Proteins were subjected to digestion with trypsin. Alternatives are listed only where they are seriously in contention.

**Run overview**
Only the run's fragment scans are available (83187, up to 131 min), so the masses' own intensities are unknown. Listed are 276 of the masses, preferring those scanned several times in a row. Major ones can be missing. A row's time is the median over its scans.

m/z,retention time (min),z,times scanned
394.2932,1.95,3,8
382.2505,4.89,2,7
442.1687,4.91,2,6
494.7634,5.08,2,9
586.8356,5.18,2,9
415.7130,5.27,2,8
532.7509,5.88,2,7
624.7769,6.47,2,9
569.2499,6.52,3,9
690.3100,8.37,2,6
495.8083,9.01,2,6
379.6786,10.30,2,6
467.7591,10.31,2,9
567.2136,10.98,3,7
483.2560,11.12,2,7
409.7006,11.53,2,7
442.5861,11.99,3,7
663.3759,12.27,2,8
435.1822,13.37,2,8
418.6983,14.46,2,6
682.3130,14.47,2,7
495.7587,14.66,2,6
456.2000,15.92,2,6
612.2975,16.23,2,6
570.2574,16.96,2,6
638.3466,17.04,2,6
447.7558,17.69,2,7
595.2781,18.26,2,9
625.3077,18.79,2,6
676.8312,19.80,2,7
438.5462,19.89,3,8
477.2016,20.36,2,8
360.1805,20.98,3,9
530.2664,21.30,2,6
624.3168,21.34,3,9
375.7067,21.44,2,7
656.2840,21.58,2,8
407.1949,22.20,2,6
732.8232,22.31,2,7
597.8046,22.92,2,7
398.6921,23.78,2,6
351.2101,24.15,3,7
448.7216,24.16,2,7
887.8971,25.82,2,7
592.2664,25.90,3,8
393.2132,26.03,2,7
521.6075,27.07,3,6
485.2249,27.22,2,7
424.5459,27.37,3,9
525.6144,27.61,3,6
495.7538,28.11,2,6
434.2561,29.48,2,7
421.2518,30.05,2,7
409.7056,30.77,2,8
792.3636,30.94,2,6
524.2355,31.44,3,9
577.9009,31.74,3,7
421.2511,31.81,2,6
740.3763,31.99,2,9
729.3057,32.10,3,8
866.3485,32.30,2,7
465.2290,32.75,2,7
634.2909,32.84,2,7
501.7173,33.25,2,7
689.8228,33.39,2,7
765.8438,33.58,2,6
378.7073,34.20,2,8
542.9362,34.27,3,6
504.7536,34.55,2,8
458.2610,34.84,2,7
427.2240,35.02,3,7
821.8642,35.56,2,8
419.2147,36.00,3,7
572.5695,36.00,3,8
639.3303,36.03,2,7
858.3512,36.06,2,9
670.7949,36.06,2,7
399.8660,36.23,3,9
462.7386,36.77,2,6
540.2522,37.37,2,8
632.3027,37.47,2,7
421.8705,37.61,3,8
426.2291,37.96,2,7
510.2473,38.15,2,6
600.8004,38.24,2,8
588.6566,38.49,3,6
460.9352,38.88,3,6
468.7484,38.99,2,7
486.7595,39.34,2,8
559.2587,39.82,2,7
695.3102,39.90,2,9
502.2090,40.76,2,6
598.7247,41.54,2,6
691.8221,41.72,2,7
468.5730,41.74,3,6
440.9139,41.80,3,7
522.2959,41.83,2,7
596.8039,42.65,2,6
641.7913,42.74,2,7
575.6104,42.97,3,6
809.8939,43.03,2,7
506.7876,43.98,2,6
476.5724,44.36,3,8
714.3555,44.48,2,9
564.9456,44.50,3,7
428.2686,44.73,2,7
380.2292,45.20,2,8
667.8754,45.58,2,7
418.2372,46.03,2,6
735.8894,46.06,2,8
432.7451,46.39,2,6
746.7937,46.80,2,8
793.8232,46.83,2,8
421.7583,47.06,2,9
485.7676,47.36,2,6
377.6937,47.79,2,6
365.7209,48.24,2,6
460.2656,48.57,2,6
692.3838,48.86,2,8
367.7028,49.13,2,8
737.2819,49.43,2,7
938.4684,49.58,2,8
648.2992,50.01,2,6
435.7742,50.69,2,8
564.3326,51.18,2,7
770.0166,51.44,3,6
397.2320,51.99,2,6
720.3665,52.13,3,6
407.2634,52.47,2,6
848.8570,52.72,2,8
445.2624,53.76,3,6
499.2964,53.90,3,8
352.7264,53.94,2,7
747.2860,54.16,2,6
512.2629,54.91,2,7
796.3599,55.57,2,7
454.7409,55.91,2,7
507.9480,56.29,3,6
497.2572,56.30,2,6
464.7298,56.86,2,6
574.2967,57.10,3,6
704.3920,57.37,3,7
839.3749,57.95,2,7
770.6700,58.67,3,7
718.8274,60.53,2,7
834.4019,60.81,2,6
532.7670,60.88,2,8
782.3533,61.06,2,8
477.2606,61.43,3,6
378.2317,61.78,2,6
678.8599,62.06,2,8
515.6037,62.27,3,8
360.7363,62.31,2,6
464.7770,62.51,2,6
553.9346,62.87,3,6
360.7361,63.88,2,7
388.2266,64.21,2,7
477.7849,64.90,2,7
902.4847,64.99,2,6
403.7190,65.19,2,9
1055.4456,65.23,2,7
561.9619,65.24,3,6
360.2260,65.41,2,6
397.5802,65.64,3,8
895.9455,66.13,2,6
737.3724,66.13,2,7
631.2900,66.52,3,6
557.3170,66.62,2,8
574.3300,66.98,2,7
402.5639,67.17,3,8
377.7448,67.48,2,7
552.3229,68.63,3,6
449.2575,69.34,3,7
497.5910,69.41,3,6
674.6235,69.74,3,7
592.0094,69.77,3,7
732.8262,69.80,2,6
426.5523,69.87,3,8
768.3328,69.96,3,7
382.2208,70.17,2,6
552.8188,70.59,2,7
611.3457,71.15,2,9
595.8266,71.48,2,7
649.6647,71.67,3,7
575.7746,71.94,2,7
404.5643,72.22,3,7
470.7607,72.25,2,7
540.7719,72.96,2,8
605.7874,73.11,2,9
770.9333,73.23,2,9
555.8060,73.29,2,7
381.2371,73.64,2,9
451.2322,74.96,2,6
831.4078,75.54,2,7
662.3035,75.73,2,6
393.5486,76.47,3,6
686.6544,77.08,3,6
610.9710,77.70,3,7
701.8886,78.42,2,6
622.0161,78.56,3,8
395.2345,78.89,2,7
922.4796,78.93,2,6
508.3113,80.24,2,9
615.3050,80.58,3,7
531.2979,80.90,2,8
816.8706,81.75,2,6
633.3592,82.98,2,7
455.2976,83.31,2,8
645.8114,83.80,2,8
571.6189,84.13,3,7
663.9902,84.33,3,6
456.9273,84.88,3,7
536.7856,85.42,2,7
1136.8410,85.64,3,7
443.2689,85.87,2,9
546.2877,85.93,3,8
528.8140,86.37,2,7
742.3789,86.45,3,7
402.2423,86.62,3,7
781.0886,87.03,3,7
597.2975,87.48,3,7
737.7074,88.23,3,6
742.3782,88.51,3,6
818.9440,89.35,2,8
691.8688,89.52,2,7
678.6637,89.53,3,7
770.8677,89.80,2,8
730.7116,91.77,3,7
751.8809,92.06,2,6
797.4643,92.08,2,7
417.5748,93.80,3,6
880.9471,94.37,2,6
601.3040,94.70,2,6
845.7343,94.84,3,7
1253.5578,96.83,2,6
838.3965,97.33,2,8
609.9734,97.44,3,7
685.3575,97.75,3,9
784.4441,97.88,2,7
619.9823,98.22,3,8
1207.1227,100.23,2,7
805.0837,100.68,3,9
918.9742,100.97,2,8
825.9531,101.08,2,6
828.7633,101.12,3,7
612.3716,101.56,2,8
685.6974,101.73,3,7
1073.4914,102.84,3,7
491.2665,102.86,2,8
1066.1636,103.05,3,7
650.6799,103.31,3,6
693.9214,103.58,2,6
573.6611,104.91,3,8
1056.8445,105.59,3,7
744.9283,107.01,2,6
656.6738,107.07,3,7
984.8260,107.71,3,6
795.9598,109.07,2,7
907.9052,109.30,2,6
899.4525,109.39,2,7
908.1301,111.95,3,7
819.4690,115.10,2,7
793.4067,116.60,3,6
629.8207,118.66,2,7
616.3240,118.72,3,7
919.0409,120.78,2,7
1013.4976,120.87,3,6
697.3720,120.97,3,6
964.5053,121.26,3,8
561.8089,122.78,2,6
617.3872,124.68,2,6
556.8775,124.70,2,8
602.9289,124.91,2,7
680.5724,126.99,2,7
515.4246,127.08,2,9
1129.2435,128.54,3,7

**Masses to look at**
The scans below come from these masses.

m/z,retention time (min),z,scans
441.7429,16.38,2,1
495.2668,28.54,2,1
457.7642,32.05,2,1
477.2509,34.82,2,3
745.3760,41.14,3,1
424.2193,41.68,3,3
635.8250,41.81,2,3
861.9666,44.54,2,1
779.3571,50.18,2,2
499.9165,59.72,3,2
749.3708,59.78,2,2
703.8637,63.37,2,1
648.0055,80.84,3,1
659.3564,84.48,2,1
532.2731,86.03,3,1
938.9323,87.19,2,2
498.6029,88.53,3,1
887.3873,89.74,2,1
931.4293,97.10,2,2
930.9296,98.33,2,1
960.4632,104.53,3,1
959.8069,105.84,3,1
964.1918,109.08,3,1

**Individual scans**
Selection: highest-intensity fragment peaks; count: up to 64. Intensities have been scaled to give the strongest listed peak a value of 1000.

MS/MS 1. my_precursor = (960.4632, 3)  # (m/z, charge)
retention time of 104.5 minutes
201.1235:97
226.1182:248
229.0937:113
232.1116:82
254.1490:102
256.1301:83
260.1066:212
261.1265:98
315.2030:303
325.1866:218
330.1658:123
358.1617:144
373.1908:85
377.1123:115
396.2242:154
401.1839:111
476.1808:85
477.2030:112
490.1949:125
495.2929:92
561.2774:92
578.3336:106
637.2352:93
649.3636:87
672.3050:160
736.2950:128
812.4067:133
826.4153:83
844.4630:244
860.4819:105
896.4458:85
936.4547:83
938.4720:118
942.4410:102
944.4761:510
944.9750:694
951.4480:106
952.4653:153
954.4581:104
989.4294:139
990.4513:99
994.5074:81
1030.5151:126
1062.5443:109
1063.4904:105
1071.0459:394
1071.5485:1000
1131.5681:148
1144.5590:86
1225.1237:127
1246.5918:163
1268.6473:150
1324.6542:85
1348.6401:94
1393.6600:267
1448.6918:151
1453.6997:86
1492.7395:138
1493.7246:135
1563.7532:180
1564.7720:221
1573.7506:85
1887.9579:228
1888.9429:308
Leading candidate: VC[Carbamidomethyl]SELM[Oxidation]PGVPQVAVFDTAFHQTMPAK selected as M+3
Posterior probability: 90%
Other candidates: VC[Carbamidomethyl]SELM[Oxidation]PGVPQ[Deamidated]VAVFDTAFHQTMPAK selected as M+2 (10%)
Either deamidation, or the instrument picked a heavier isotope.
Peak annotations for the leading candidate: y(20) 2+ isotope at 1071.5485, y(17) 2+ isotope at 944.9750, y(17) 2+ at 944.4761, y(20) 2+ at 1071.0459, y(3) at 315.2030, y(12) at 1393.6600, y(17) at 1887.9579, internal VPQ at 325.1866, b(2) at 260.1066, y(14) at 1563.7532, y(11) at 1246.5918, b(6)-CH4SO at 672.3050, internal PQVA at 396.2242, y(10) at 1131.5681, b(9) at 989.4294, y(13) at 1492.7395, y(7) at 812.4067, b(6) at 736.2950, y(9) at 1030.5151, internal C[Carbamidomethyl]SEL at 490.1949, internal SEL at 330.1658, internal C[Carbamidomethyl]SE at 377.1123, internal SELM[Oxidation] at 477.2030, internal M[Oxidation]PGV at 401.1839, y(20)-NH3 2+ at 1062.5443, internal PGVPQV at 578.3336, y(8)-NH3 at 942.4410, internal PGV at 254.1490, y(2)-NH3 at 201.1235, internal PQVAV at 495.2929, y(21) 2+ at 1144.5590, b(4) at 476.1808, a(2) at 232.1116

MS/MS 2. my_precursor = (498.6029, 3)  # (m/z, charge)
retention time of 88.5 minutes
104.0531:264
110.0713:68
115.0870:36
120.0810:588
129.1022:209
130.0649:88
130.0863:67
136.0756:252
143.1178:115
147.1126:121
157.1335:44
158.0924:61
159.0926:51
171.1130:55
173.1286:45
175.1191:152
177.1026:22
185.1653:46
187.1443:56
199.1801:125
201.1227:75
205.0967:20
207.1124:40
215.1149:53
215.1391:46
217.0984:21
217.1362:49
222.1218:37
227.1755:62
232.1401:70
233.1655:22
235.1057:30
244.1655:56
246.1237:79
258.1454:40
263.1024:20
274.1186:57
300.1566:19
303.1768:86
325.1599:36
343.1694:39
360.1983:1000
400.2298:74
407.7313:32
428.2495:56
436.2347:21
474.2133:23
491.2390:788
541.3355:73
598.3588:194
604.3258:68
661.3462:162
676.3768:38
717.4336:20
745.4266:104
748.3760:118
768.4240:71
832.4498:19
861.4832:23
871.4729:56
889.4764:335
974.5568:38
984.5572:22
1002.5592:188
Leading candidate: KGEILGFSGLMGAGR selected as M+1
Posterior probability: 99%
Peak annotations: y(4) at 360.1983, y(5) at 491.2390, imm(F) at 120.0810, b(9) at 889.4764, imm(M) at 104.0531, b(6) at 598.3588, b(10) at 1002.5592, y(7) at 661.3462, y(1) at 175.1191, internal IL-CO at 199.1801, y(8) at 748.3760, internal LG-CO at 143.1178, b(7) at 745.4266, y(3) at 303.1768, y(5) 2+ at 246.1237, b(5) at 541.3355, y(2) at 232.1401, y(6) at 604.3258, internal IL at 227.1755, y(1)-NH3 at 158.0924, b(4) at 428.2495, b(9)-H2O at 871.4729, internal LG at 171.1130, y(2)-NH3 at 215.1149, internal FS-CO at 207.1124, internal SGL at 258.1454, y(4)-NH3 at 343.1694, b(8)-H2O 2+ at 407.7313, internal FS at 235.1057, a(9) at 861.4832, y(5)-NH3 at 474.2133, internal GF-CO at 177.1026, b(10)-H2O at 984.5572, b(9)-H2O 2+ at 436.2347, internal FS-H2O at 217.0984, a(7) at 717.4336, internal GF at 205.0967, internal GEI at 300.1566, b(8) at 832.4498

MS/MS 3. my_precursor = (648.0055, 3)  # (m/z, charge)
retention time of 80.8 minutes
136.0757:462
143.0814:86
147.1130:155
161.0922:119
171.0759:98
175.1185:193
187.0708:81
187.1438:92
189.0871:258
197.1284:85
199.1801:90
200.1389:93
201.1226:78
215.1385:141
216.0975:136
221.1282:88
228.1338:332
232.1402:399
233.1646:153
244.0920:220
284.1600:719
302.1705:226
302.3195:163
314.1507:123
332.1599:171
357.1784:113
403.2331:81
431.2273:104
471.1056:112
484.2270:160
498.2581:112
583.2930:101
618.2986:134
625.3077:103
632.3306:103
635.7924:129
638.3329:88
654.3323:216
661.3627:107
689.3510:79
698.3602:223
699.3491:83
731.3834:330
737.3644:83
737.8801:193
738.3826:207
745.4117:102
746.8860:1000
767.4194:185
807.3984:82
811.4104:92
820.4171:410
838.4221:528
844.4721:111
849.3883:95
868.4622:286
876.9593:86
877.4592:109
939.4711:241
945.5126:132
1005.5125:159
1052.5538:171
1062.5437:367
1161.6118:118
Leading candidate: STIFPSFVGHTIAVHDGR selected as M+1
Posterior probability: 99%
Peak annotations: y(14) 2+ at 746.8860, b(3)-H2O at 284.1600, y(15) 2+ at 820.4171, y(2) at 232.1402, y(10) at 1062.5437, y(8) at 868.4622, b(2) at 189.0871, b(3) at 302.1705, y(13) 2+ at 698.3602, y(6) at 654.3323, y(14)-H2O 2+ isotope at 738.3826, y(1) at 175.1185, y(14)-H2O 2+ at 737.8801, y(7) at 767.4194, internal FPS at 332.1599, y(4) at 484.2270, y(9) at 1005.5125, internal TI at 215.1385, internal FPS-H2O at 314.1507, a(2) at 161.0922, y(11) at 1161.6118, y(16) 2+ isotope at 877.4592, b(4)-H2O at 431.2273, internal PSFVGH at 625.3077, y(5) at 583.2930, b(2)-H2O at 171.0759, y(15)-H2O 2+ at 811.4104, internal TI-CO at 187.1438, y(16) 2+ at 876.9593, internal TI-H2O at 197.1284, y(13)-H2O 2+ at 689.3510

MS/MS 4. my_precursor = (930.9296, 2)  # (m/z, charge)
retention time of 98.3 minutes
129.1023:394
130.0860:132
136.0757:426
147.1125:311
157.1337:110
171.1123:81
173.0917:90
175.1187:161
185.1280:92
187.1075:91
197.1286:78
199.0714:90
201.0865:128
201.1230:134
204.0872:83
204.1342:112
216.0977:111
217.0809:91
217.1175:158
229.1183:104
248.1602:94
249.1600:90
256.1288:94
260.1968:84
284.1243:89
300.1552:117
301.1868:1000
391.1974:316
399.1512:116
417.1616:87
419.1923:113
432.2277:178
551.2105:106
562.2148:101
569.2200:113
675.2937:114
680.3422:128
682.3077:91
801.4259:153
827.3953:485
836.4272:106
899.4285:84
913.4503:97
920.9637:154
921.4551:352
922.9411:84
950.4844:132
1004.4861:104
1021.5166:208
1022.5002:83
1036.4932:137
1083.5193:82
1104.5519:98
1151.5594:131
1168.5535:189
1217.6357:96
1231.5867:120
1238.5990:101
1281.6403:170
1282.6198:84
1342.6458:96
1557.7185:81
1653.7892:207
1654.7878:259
Leading candidate: EATDYLM[Oxidation]ANGVTFMPGK
Posterior probability: 99%
Peak annotations: y(3) at 301.1868, imm(Y) at 136.0757, y(1)-H2O at 129.1023, y(1) at 147.1125, y(10) at 1021.5166, y(11) at 1168.5535, y(4) at 432.2277, y(12) at 1281.6403, internal VT at 201.1230, y(1)-NH3 at 130.0860, y(9) at 950.4844, y(6) at 680.3422, b(2) at 201.0865, b(4)-H2O at 399.1512, b(6)-H2O at 675.2937, y(2) at 204.1342, y(8) at 836.4272, y(10)-NH3 at 1004.4861, b(5)-H2O at 562.2148, y(11)-CH4SO at 1104.5519, y(12)-CH4SO at 1217.6357, internal TD at 217.0809, y(2)-NH3 at 187.1075, internal TD-H2O at 199.0714, a(2) at 173.0917, b(3)-H2O at 284.1243, b(4) at 417.1616

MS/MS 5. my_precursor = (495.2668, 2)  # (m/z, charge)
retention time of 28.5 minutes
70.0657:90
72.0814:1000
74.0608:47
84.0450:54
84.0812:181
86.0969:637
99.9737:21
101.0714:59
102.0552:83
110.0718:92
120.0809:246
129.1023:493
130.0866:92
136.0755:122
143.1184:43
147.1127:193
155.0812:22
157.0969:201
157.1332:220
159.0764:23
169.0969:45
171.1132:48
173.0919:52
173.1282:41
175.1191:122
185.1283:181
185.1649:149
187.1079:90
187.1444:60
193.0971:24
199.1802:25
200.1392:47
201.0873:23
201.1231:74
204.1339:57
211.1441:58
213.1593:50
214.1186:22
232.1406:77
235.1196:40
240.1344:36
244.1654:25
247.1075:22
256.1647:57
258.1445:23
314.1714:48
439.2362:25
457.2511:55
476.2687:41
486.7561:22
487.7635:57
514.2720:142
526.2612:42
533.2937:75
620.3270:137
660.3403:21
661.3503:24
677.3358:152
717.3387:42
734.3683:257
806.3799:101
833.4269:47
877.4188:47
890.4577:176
Leading candidate: VGVNSGSLEK
Posterior probability: 99%
Peak annotations: imm(V) at 72.0814, imm(L/I) at 86.0969, a(2) at 129.1023, y(7) at 734.3683, b(2) at 157.0969, y(1) at 147.1127, imm(K-NH3) at 84.0812, y(9) at 890.4577, y(6) at 620.3270, y(1)-NH3 at 130.0866, imm(E) at 102.0552, y(5) at 533.2937, internal SL at 201.1231, b(3) at 256.1647, imm(E-H2O) at 84.0450, y(8) at 833.4269, y(7)-NH3 at 717.3387, internal SL-CO at 173.1282, y(4) at 476.2687, b(5)-H2O at 439.2362, y(2)-H2O at 258.1445, parent-NH3 2+ at 486.7561, internal VN at 214.1186
Another precursor seems to contribute: LAEYGPQGR [z=2] - y(1) at 175.1191, b(2) at 185.1283, y(2) at 232.1406, b(3) at 314.1714, y(4) at 457.2511, y(5) at 514.2720, y(6) at 677.3358, y(7) at 806.3799, y(8) at 877.4188

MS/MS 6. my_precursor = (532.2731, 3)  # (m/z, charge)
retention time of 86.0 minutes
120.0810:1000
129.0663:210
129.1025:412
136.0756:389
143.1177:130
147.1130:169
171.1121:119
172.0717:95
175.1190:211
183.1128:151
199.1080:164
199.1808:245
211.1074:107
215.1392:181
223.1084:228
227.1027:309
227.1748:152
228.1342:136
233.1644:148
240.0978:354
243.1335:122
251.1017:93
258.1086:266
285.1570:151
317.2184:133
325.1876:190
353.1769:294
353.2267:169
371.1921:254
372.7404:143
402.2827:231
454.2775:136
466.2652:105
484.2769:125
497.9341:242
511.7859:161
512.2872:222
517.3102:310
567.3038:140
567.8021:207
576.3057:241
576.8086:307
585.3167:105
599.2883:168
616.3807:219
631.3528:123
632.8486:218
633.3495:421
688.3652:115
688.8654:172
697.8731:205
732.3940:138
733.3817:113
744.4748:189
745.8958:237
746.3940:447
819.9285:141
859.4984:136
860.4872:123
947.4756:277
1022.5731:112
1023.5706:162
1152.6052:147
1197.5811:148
Leading candidate: LNGLSYSQFMHGLK
Posterior probability: 99%
Peak annotations: imm(F) at 120.0810, y(1)-H2O at 129.1025, imm(Y) at 136.0756, y(8) at 947.4756, y(1) at 147.1130, y(10) 2+ at 599.2883, b(3) at 285.1570, y(10) at 1197.5811, y(6) at 732.3940, b(2) at 228.1342, y(4) at 454.2775, y(3) at 317.2184, b(2)-NH3 at 211.1074, y(5) at 585.3167

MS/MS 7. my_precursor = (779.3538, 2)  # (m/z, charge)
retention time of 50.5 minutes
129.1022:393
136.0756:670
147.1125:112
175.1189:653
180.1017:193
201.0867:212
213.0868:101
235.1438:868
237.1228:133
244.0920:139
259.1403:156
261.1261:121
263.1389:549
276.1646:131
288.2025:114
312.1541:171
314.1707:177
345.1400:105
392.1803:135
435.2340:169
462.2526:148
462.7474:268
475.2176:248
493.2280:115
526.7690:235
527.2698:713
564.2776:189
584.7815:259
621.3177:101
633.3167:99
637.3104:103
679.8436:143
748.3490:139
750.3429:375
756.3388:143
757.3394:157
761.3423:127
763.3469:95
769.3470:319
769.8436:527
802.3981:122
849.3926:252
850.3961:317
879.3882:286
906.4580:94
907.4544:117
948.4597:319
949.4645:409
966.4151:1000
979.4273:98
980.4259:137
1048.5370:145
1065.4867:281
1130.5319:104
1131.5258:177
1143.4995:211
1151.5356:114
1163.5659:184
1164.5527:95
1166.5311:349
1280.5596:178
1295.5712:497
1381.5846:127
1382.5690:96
Leading candidate: YVETVSEGEEPYR
Posterior probability: 99%
Peak annotations: y(8) at 966.4151, a(2) at 235.1438, imm(Y) at 136.0756, y(1) at 175.1189, b(2) at 263.1389, y(11) at 1295.5712, y(6) at 750.3429, y(10) at 1166.5311, y(7) at 879.3882, y(9) at 1065.4867, b(4)-H2O at 475.2176, y(4) at 564.2776, y(3) at 435.2340, b(3) at 392.1803, b(4) at 493.2280

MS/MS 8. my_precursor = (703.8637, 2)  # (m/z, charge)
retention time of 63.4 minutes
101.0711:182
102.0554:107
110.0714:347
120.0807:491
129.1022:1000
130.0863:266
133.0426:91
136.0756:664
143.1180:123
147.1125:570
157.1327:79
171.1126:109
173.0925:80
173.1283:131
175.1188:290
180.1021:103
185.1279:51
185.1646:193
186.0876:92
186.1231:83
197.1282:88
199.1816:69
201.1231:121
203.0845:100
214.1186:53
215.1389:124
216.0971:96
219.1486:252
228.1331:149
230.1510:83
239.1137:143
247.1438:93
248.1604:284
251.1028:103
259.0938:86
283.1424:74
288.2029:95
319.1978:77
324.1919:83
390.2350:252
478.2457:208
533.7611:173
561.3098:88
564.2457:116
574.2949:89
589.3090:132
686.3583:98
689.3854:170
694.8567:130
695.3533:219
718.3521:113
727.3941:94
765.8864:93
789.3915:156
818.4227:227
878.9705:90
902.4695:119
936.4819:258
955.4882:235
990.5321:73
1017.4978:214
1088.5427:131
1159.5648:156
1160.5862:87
Leading candidate: unidentified

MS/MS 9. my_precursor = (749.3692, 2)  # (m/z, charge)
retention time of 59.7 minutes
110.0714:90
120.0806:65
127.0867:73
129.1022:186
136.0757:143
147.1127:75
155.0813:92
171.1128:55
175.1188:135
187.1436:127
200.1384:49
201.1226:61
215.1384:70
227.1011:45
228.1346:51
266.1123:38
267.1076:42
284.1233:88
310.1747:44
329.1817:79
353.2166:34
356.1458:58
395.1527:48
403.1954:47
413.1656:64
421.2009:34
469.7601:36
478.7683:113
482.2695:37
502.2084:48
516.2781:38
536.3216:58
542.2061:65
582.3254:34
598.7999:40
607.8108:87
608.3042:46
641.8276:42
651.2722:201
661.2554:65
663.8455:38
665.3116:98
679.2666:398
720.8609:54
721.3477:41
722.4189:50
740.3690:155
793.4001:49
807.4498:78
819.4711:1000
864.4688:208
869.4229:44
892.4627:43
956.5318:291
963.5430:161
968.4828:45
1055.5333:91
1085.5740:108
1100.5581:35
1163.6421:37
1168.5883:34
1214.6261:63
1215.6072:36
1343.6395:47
Leading candidate: GPEEEHPSVTLFR
Posterior probability: 99%
Peak annotations: y(7) at 819.4711, b(6) at 679.2666, y(8) at 956.5318, a(6) at 651.2722, parent-H2O 2+ at 740.3690, y(1) at 175.1188, internal TL-CO at 187.1436, y(8) 2+ at 478.7683, y(9) at 1085.5740, b(2) at 155.0813, imm(H) at 110.0714, b(3) at 284.1233, y(10) 2+ at 607.8108, a(2) at 127.0867, internal TL at 215.1384, b(5) at 542.2061, imm(F) at 120.0806, b(6)-H2O at 661.2554, b(4) at 413.1656, internal VT at 201.1226, internal PEE at 356.1458, y(4) at 536.3216, y(12) 2+ at 720.8609, y(6) at 722.4189, b(4)-H2O at 395.1527, internal PE at 227.1011, internal EH at 267.1076, y(10)-H2O 2+ at 598.7999, b(3)-H2O at 266.1123, y(8)-H2O 2+ at 469.7601

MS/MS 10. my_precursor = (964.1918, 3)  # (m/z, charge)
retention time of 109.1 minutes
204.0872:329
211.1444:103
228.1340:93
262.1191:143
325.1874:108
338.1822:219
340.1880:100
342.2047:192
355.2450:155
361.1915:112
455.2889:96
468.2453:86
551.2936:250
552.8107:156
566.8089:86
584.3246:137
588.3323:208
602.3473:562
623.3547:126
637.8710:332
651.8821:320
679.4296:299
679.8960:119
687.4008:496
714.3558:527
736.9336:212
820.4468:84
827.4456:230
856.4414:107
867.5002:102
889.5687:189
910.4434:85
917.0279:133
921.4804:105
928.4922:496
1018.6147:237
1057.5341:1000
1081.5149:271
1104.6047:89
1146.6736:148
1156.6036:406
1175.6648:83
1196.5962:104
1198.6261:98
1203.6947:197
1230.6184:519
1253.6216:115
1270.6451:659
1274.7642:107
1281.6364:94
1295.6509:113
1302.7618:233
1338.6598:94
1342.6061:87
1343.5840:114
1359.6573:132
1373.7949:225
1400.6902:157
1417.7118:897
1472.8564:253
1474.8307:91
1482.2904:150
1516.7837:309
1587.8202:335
Leading candidate: VVRPGGLPIEQGVAVFNVETLYNVYR selected as M+1
Posterior probability: 99%
Peak annotations: y(8) at 1057.5341, y(11) at 1417.7118, y(10) at 1270.6451, b(12) 2+ at 602.3473, y(5) at 714.3558, b(14) 2+ at 687.4008, y(7) at 928.4922, y(9) at 1156.6036, y(13) at 1587.8202, b(13) 2+ at 651.8821, y(12) at 1516.7837, b(7) at 679.4296, b(15) at 1472.8564, y(4) at 551.2936, b(10) at 1018.6147, b(13) at 1302.7618, y(6) at 827.4456, b(14) at 1373.7949, y(2) at 338.1822, b(15) 2+ at 736.9336, b(12) at 1203.6947, b(9) at 889.5687, y(11)-NH3 at 1400.6902, b(3) at 355.2450, b(11) at 1146.6736, internal FN at 262.1191, b(18) 2+ at 917.0279, y(10)-NH3 at 1253.6216, internal PGGL at 325.1874, a(13) at 1274.7642, internal LP at 211.1444, b(17) 2+ at 867.5002, internal PIE at 340.1880, internal GGL at 228.1340, internal PIEQ at 468.2453

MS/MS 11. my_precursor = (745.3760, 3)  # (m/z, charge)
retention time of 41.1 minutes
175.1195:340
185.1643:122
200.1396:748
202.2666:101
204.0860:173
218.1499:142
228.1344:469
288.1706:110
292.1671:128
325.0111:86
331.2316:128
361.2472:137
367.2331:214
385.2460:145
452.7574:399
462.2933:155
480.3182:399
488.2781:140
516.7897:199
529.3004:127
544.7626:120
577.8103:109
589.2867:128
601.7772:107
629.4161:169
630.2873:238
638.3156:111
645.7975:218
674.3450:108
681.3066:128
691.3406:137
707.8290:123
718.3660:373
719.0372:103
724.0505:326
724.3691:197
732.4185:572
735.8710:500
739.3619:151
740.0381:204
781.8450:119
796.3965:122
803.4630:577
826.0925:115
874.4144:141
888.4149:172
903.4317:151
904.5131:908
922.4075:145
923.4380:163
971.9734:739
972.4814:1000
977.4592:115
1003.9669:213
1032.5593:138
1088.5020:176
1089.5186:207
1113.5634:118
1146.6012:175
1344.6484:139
Leading candidate: unknown

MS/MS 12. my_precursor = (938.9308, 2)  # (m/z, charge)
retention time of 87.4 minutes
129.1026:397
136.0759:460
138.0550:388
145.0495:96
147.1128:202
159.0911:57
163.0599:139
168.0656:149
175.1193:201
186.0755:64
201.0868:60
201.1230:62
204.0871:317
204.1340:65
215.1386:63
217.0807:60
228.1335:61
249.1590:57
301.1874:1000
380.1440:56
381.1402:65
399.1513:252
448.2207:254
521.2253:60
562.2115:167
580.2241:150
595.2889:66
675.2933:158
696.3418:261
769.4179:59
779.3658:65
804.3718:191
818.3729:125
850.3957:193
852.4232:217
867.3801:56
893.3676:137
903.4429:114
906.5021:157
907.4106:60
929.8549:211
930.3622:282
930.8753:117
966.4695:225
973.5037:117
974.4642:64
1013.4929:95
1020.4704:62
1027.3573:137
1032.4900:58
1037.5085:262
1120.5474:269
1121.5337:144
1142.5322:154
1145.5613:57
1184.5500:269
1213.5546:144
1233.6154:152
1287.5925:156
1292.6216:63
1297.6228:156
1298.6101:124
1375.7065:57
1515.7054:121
Relative to scan 4, the neutral mass is about 16.00 Da heavier. The peaks in common include scan 4's b(2), y(1), y(2) and y(3). Shifted by that mass: scan 4's y(4) to 448.2207, y(6) to 696.3418, y(8) to 852.4232, y(9) to 966.4695, y(10) to 1037.5085.
Leading candidate: EATDYLM[Oxidation]ANGVTFM[Oxidation]PGK
Posterior probability: 99%
Peak annotations: y(3) at 301.1874, imm(Y) at 136.0759, y(1)-H2O at 129.1026, y(11) at 1184.5500, y(11)-CH4SO at 1120.5474, y(10) at 1037.5085, y(6) at 696.3418, y(4) at 448.2207, b(4)-H2O at 399.1513, y(9) at 966.4695, y(8) at 852.4232, y(1) at 147.1128, b(5)-H2O at 562.2115, b(6)-H2O at 675.2933, y(12) at 1297.6228, b(5) at 580.2241, b(8)-H2O at 893.3676, y(10)-CH4SO at 973.5037, y(5) at 595.2889, y(2) at 204.1340, y(14)-H2O 2+ at 779.3658, y(10)-NH3 at 1020.4704, internal VT at 201.1230, internal TD at 217.0807, b(2) at 201.0868, internal TDY at 380.1440

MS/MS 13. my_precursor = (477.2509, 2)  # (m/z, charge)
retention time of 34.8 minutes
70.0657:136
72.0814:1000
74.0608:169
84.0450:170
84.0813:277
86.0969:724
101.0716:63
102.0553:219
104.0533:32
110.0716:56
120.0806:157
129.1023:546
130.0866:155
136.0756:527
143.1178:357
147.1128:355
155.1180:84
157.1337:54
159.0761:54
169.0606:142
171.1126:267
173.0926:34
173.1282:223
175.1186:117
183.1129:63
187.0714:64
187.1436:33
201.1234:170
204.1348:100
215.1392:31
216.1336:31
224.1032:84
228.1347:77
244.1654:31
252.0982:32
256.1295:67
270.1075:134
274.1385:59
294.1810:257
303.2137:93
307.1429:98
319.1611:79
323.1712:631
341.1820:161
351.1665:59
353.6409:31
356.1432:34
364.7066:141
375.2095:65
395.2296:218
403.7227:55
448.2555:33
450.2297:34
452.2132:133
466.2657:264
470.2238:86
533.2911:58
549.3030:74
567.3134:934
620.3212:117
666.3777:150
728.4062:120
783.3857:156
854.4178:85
Leading candidate: EGTVTATFK
Posterior probability: 99%
Peak annotations: imm(V) at 72.0814, y(5) at 567.3134, y(1)-H2O at 129.1023, y(1) at 147.1128, imm(K-NH3) at 84.0813, y(4) at 466.2657, y(2) at 294.1810, a(1) at 102.0553, y(3) at 395.2296, imm(E-H2O) at 84.0450, imm(T) at 74.0608, imm(F) at 120.0806, y(1)-NH3 at 130.0866, y(6) at 666.3777, b(2)-H2O at 169.0606, b(3)-H2O at 270.1075, b(5)-H2O at 470.2238, y(5)-H2O at 549.3030, internal TAT-H2O at 256.1295, y(7)-H2O 2+ at 375.2095, b(2) at 187.0714, internal TAT at 274.1385, y(8)-H2O 2+ at 403.7227, a(2) at 159.0761, y(4)-H2O at 448.2555

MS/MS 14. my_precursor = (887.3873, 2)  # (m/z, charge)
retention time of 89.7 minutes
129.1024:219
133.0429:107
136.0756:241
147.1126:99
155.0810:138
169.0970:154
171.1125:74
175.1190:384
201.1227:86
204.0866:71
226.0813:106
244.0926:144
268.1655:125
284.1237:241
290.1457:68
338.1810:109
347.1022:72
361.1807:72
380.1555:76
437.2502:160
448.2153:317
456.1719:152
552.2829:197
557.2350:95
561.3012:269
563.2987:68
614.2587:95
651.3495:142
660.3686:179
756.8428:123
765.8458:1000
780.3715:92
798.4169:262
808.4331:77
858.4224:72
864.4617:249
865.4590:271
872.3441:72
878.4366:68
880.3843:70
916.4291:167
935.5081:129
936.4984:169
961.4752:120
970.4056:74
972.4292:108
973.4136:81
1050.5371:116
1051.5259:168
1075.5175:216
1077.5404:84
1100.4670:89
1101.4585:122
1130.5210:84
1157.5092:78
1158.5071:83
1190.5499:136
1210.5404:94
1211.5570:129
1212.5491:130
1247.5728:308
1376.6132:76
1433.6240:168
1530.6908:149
Leading candidate: ENPGEGDNYFVDVYR
Posterior probability: 99%
Peak annotations: y(13) 2+ at 765.8458, y(1) at 175.1190, y(10) at 1247.5728, y(6) at 798.4169, imm(Y) at 136.0756, internal PGE at 284.1237, y(8) at 1075.5175, y(4) at 552.2829, y(12) at 1433.6240, y(3) at 437.2502, internal PGEGD at 456.1719, y(13) at 1530.6908, b(2) at 244.0926, y(5) at 651.3495, internal PG at 155.0810, y(9) at 1190.5499, y(13)-H2O 2+ at 756.8428, y(7) at 961.4752, y(2) at 338.1810, b(2)-H2O at 226.0813, b(4)-H2O at 380.1555, y(11) at 1376.6132

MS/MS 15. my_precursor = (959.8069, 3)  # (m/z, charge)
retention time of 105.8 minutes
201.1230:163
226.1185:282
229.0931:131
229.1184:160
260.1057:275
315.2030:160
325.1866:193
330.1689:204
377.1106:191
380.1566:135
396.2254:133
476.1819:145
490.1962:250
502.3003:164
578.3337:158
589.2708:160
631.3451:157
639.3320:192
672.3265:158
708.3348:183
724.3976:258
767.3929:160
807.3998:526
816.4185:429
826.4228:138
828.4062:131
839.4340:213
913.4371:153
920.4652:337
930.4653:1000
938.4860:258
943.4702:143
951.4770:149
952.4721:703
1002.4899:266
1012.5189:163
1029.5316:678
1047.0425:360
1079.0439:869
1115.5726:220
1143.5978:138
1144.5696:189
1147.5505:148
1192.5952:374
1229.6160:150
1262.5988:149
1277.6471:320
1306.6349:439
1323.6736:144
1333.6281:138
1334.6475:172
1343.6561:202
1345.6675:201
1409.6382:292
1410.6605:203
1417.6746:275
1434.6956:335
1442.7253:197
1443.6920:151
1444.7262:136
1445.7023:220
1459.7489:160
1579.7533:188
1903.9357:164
Leading candidate: VC[Carbamidomethyl]SELMPGVPQVAVFDTAFHQTM[Oxidation]PAK selected as M+1
Posterior probability: 85%
Peak annotations: y(20) 2+ at 1079.0439, y(17) 2+ at 952.4721, y(22)-NH3 2+ at 1192.5952, y(20)-CH4SO 2+ at 1047.0425, y(12) at 1409.6382, b(2) at 260.1057, internal C[Carbamidomethyl]SEL at 490.1962, internal SEL at 330.1689, internal VPQ at 325.1866, internal C[Carbamidomethyl]SE at 377.1106, y(21) 2+ at 1144.5696, y(14) at 1579.7533, y(17) at 1903.9357, y(2)-NH3 at 201.1230, y(3) at 315.2030, b(5) at 589.2708, internal PGVPQV at 578.3337, y(11) at 1262.5988, y(10) at 1147.5505, b(4) at 476.1819, y(17)-H2O 2+ at 943.4702, y(13)-CH4SO at 1444.7262, internal PQVA at 396.2254, y(7) at 828.4062

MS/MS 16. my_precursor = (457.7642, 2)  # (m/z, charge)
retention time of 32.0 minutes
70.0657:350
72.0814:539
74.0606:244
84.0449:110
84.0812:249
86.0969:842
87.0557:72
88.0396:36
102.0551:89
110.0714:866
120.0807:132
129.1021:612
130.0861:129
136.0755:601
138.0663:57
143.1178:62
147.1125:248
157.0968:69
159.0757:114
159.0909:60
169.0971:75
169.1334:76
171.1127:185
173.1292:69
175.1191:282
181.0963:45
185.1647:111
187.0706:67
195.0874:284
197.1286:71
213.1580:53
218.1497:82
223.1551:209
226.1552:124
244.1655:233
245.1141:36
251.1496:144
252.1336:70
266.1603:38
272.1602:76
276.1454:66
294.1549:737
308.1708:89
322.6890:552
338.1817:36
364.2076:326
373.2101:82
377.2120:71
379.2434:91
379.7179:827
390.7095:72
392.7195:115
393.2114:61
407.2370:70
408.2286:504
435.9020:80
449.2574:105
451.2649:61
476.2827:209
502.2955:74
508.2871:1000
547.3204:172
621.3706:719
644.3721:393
Leading candidate: VGHIGIYR
Posterior probability: 98%
Peak annotations: y(4) at 508.2871, imm(H) at 110.0714, imm(L/I) at 86.0969, y(6) 2+ at 379.7179, b(3) at 294.1549, y(5) at 621.3706, a(2) at 129.1021, imm(Y) at 136.0755, imm(V) at 72.0814, y(7) 2+ at 408.2286, internal GH at 195.0874, y(1) at 175.1191, internal HI-CO at 223.1551, internal IG at 171.1127, internal HI at 251.1496, a(4) at 379.2434, internal GHI at 308.1708, b(4) at 407.2370, b(2) at 157.0968, b(3)-H2O at 276.1454, internal IG-CO at 143.1178, y(3) at 451.2649, a(3) at 266.1603, y(2) at 338.1817

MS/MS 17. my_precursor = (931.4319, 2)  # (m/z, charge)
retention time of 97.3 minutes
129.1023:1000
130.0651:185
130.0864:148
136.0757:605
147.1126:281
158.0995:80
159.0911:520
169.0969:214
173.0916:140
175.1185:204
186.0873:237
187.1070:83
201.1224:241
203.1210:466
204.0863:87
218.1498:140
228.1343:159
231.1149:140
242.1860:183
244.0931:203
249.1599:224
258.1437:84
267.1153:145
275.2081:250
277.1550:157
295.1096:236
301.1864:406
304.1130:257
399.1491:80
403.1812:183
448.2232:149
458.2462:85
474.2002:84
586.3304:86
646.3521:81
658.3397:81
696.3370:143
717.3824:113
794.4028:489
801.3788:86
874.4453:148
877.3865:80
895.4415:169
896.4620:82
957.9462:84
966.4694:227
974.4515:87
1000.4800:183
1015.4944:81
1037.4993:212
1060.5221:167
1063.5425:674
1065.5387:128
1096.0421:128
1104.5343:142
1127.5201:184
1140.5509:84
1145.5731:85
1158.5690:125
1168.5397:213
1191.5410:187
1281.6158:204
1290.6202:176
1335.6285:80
Leading candidate: EATDYLMANGVTFM[Oxidation]PGK selected as M+1
Posterior probability: 99%
Peak annotations: y(1)-H2O at 129.1023, imm(Y) at 136.0757, y(3) at 301.1864, y(1) at 147.1126, y(9) at 966.4694, y(11) at 1168.5397, y(10) at 1037.4993, y(12) at 1281.6158, y(4) at 448.2232, y(1)-NH3 at 130.0864, y(6) at 696.3370, a(2) at 173.0916, internal GVT at 258.1437, y(2)-NH3 at 187.1070, b(8)-H2O at 877.3865, b(4)-H2O at 399.1491

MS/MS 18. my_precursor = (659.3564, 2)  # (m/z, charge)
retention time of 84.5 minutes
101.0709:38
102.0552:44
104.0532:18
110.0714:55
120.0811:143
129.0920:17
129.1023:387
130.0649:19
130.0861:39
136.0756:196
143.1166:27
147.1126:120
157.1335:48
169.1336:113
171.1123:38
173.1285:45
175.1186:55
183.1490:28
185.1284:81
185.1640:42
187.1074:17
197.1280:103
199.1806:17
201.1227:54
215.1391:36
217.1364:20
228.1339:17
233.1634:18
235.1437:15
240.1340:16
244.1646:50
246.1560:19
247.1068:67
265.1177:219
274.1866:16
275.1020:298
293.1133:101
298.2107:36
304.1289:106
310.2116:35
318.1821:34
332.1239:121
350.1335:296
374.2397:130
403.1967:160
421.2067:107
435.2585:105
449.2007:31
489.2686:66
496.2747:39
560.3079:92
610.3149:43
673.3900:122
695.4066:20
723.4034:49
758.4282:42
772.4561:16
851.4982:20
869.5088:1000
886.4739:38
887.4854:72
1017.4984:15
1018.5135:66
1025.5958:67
Leading candidate: EYGVPVIADGGIK
Posterior probability: 99%
Peak annotations: y(9) at 869.5088, y(1)-H2O at 129.1023, b(2)-H2O at 275.1020, b(3) at 350.1335, a(2) at 265.1177, imm(Y) at 136.0756, y(4) at 374.2397, y(7) at 673.3900, b(3)-H2O at 332.1239, y(1) at 147.1126, internal VP-CO at 169.1336, a(4) at 421.2067, y(9) 2+ at 435.2585, internal VP at 197.1280, b(2) at 293.1133, y(6) at 560.3079, internal IA at 185.1284, y(11) at 1025.5958, y(5) at 489.2686, internal IA-CO at 157.1335, a(1) at 102.0552, y(1)-NH3 at 130.0861, internal PVIAD at 496.2747, internal GI at 171.1123, internal PVI at 310.2116, b(4) at 449.2007, internal GI-CO at 143.1166, y(9)-H2O at 851.4982, internal GGI at 228.1339, y(8) at 772.4561

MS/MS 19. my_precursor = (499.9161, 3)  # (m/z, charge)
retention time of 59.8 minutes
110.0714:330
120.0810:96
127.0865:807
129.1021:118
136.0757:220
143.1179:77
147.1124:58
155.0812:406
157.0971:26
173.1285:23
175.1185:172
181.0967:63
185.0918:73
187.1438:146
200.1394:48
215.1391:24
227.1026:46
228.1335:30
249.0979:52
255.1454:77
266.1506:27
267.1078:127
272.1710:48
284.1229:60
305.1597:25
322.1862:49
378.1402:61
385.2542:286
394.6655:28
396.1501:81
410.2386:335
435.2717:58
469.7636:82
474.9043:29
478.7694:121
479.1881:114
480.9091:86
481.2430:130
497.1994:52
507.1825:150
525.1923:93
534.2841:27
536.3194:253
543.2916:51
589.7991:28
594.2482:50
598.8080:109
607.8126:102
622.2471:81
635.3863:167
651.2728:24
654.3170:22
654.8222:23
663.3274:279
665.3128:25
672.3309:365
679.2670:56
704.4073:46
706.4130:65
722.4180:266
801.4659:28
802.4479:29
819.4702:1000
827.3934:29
Same neutral mass as scan 9, at another charge and at about the same time. Recurring here: scan 9's b(3), b(6), y(1), y(4), y(6), y(7), y(8) 2+ and y(10) 2+.
Leading candidate: GPEEEHPSVTLFR
Posterior probability: 99%
Peak annotations: y(7) at 819.4702, a(2) at 127.0865, b(2) at 155.0812, y(11) 2+ at 672.3309, y(7) 2+ at 410.2386, imm(H) at 110.0714, y(11)-H2O 2+ at 663.3274, y(6) at 722.4180, y(4) at 536.3194, y(1) at 175.1185, y(5) at 635.3863, internal TL-CO at 187.1438, y(12) 3+ isotope at 481.2430, internal EH at 267.1078, y(8) 2+ at 478.7694, y(10)-H2O 2+ at 598.8080, y(10) 2+ at 607.8126, imm(F) at 120.0810, internal EEEH at 525.1923, y(12) 3+ at 480.9091, y(8)-H2O 2+ at 469.7636, internal EEH at 396.1501, internal PEEEH at 622.2471, internal PS at 185.0918, internal EEH-H2O at 378.1402, b(3) at 284.1229, y(3) at 435.2717, b(6) at 679.2670, internal EH-H2O at 249.0979, y(9) 2+ at 543.2916, y(2) at 322.1862, internal PE at 227.1026, y(6)-H2O at 704.4073, y(7)-NH3 at 802.4479, y(7)-H2O at 801.4659, y(9)-H2O 2+ at 534.2841, internal PS-CO at 157.0971, y(2)-NH3 at 305.1597, a(6) at 651.2728, internal TL at 215.1391

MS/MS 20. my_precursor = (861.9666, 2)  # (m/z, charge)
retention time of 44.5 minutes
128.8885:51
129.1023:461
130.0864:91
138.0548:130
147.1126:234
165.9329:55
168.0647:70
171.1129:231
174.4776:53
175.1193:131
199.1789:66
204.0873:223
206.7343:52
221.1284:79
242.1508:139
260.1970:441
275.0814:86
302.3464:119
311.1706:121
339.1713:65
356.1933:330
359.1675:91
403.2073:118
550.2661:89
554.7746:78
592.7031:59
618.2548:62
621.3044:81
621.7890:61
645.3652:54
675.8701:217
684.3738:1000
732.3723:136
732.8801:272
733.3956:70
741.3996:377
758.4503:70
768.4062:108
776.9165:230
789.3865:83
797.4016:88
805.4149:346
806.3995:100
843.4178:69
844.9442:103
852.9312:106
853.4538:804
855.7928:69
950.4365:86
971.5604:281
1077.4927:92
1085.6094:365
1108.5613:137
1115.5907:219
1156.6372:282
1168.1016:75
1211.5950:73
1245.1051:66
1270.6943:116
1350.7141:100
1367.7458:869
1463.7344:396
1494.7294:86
Leading candidate: IGANPNANGGVIRNDLK
Posterior probability: 99%
Peak annotations: y(13) 2+ at 684.3738, y(13) at 1367.7458, parent-NH3 2+ at 853.4538, y(1)-H2O at 129.1023, y(2) at 260.1970, b(15) at 1463.7344, y(14) 2+ at 741.3996, y(10) at 1085.6094, y(16) 2+ at 805.4149, b(4) at 356.1933, y(11) at 1156.6372, y(9) at 971.5604, y(14)-NH3 2+ at 732.8801, y(1) at 147.1126, b(2) at 171.1129, y(15) 2+ at 776.9165, y(13)-NH3 2+ at 675.8701, b(3) at 242.1508, b(15) 2+ at 732.3723, y(12) at 1270.6943, y(15)-NH3 2+ at 768.4062, y(13)-NH3 at 1350.7141, y(1)-NH3 at 130.0864, b(6)-NH3 at 550.2661, b(7)-NH3 at 621.3044, y(6) at 758.4503, b(4)-NH3 at 339.1713, y(5) at 645.3652

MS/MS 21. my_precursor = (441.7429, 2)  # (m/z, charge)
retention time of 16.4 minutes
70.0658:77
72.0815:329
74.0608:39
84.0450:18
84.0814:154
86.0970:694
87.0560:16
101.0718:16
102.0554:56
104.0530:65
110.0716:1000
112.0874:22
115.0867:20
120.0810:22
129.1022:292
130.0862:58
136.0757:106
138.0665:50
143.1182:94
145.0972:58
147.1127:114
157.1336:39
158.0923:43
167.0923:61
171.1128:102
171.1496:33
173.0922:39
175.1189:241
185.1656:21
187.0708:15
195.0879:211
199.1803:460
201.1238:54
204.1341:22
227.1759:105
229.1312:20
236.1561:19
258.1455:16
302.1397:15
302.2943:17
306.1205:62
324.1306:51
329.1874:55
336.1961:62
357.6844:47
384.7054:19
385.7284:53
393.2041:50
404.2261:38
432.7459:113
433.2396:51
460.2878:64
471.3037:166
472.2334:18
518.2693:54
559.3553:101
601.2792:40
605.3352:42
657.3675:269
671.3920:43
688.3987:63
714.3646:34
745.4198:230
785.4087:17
Leading candidate: HGEVTLAR
Posterior probability: 99%
Peak annotations: imm(H) at 110.0716, imm(L/I) at 86.0970, imm(V) at 72.0815, y(1) at 175.1189, y(7) at 745.4198, b(2) at 195.0879, y(5) at 559.3553, y(4) at 460.2878, y(6) at 688.3987, b(3)-H2O at 306.1205, a(2) at 167.0923, imm(E) at 102.0554, internal VT at 201.1238, b(3) at 324.1306, y(1)-NH3 at 158.0923, imm(T) at 74.0608, imm(R-NH3) at 112.0874, y(2)-NH3 at 229.1312, imm(E-H2O) at 84.0450, internal GE at 187.0708

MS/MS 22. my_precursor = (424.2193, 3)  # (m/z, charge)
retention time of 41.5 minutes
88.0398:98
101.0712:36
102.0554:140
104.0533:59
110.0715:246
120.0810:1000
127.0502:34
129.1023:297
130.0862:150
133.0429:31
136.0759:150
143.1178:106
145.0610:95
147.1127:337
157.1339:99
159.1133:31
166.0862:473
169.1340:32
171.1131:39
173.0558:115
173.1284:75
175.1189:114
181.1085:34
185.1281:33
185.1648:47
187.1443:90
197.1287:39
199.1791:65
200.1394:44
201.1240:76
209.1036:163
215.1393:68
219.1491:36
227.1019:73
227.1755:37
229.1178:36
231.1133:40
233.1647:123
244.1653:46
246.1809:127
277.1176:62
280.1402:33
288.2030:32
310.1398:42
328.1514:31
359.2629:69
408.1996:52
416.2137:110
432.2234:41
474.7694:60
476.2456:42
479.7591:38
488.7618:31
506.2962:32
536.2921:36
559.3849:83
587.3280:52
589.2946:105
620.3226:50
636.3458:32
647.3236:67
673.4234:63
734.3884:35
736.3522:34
Leading candidate: HAAQKPETLEF
Posterior probability: 99%
Peak annotations: imm(F) at 120.0810, y(1) at 166.0862, imm(H) at 110.0715, b(2) at 209.1036, imm(E) at 102.0554, y(2)-H2O at 277.1176, b(4) at 408.1996, internal PET-H2O at 310.1398, b(8) 2+ at 432.2234, b(9)-H2O 2+ at 479.7591, b(5) at 536.2921, imm(Q) at 101.0712, a(2) at 181.1085, b(3) at 280.1402, internal PET at 328.1514, b(9) 2+ at 488.7618

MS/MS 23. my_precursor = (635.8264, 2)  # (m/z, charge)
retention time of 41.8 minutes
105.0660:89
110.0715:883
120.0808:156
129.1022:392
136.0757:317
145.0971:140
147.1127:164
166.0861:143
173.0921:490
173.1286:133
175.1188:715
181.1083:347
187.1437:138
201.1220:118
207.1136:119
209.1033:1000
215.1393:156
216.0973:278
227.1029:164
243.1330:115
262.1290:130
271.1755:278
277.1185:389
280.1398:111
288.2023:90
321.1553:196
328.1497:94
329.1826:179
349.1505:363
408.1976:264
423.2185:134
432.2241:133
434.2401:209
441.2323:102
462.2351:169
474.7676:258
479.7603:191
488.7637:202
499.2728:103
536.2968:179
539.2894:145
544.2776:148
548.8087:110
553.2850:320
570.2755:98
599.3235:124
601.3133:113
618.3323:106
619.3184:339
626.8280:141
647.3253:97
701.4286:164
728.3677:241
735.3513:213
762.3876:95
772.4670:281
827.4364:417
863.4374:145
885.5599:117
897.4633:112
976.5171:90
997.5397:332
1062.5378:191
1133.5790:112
The same neutral mass as scan 22, in a different charge state and at about the same time. Shared peaks include scan 22's b(2), b(3), b(4), b(5), b(8) 2+, b(9) 2+ and y(1).
Leading candidate: HAAQKPETLEF
Posterior probability: 99%
Peak annotations: b(2) at 209.1033, imm(H) at 110.0715, y(2)-H2O at 277.1185, a(2) at 181.1083, b(10) 2+ at 553.2850, b(4) at 408.1976, y(6) at 735.3513, b(9) 2+ at 488.7637, b(9)-H2O 2+ at 479.7603, y(9) at 1062.5378, b(5) at 536.2968, internal PE at 227.1029, internal TL at 215.1393, imm(F) at 120.0808, b(10)-H2O 2+ at 544.2776, b(8) at 863.4374, y(1) at 166.0861, internal TL-CO at 187.1437, b(8)-H2O 2+ at 423.2185, b(8) 2+ at 432.2241, b(3)-H2O at 262.1290, internal LE at 243.1330, y(10) at 1133.5790, b(3) at 280.1398, internal PETL at 441.2323, internal PETLE at 570.2755, b(7) at 762.3876, internal PET at 328.1497, b(9) at 976.5171

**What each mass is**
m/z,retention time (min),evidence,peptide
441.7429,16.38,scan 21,HGEVTLAR
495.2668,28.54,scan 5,VGVNSGSLEK
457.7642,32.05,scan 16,VGHIGIYR
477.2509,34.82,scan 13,EGTVTATFK
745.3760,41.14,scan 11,unlabelled
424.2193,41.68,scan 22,HAAQKPETLEF
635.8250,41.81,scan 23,HAAQKPETLEF
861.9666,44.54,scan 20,IGANPNANGGVIRNDLK
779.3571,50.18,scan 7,YVETVSEGEEPYR
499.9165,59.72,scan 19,GPEEEHPSVTLFR
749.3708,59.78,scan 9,GPEEEHPSVTLFR
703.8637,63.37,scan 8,unlabelled
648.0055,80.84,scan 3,STIFPSFVGHTIAVHDGR selected as M+1
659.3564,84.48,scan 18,EYGVPVIADGGIK
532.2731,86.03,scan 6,LNGLSYSQFMHGLK
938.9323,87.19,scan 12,EATDYLM[Oxidation]ANGVTFM[Oxidation]PGK
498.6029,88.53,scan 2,KGEILGFSGLMGAGR selected as M+1
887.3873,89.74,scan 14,ENPGEGDNYFVDVYR
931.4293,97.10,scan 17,EATDYLMANGVTFM[Oxidation]PGK selected as M+1
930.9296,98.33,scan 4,EATDYLM[Oxidation]ANGVTFMPGK
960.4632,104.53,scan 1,VC[Carbamidomethyl]SELM[Oxidation]PGVPQVAVFDTAFHQTMPAK selected as M+3
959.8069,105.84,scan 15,VC[Carbamidomethyl]SELMPGVPQVAVFDTAFHQTM[Oxidation]PAK selected as M+1
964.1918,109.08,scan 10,VVRPGGLPIEQGVAVFNVETLYNVYR selected as M+1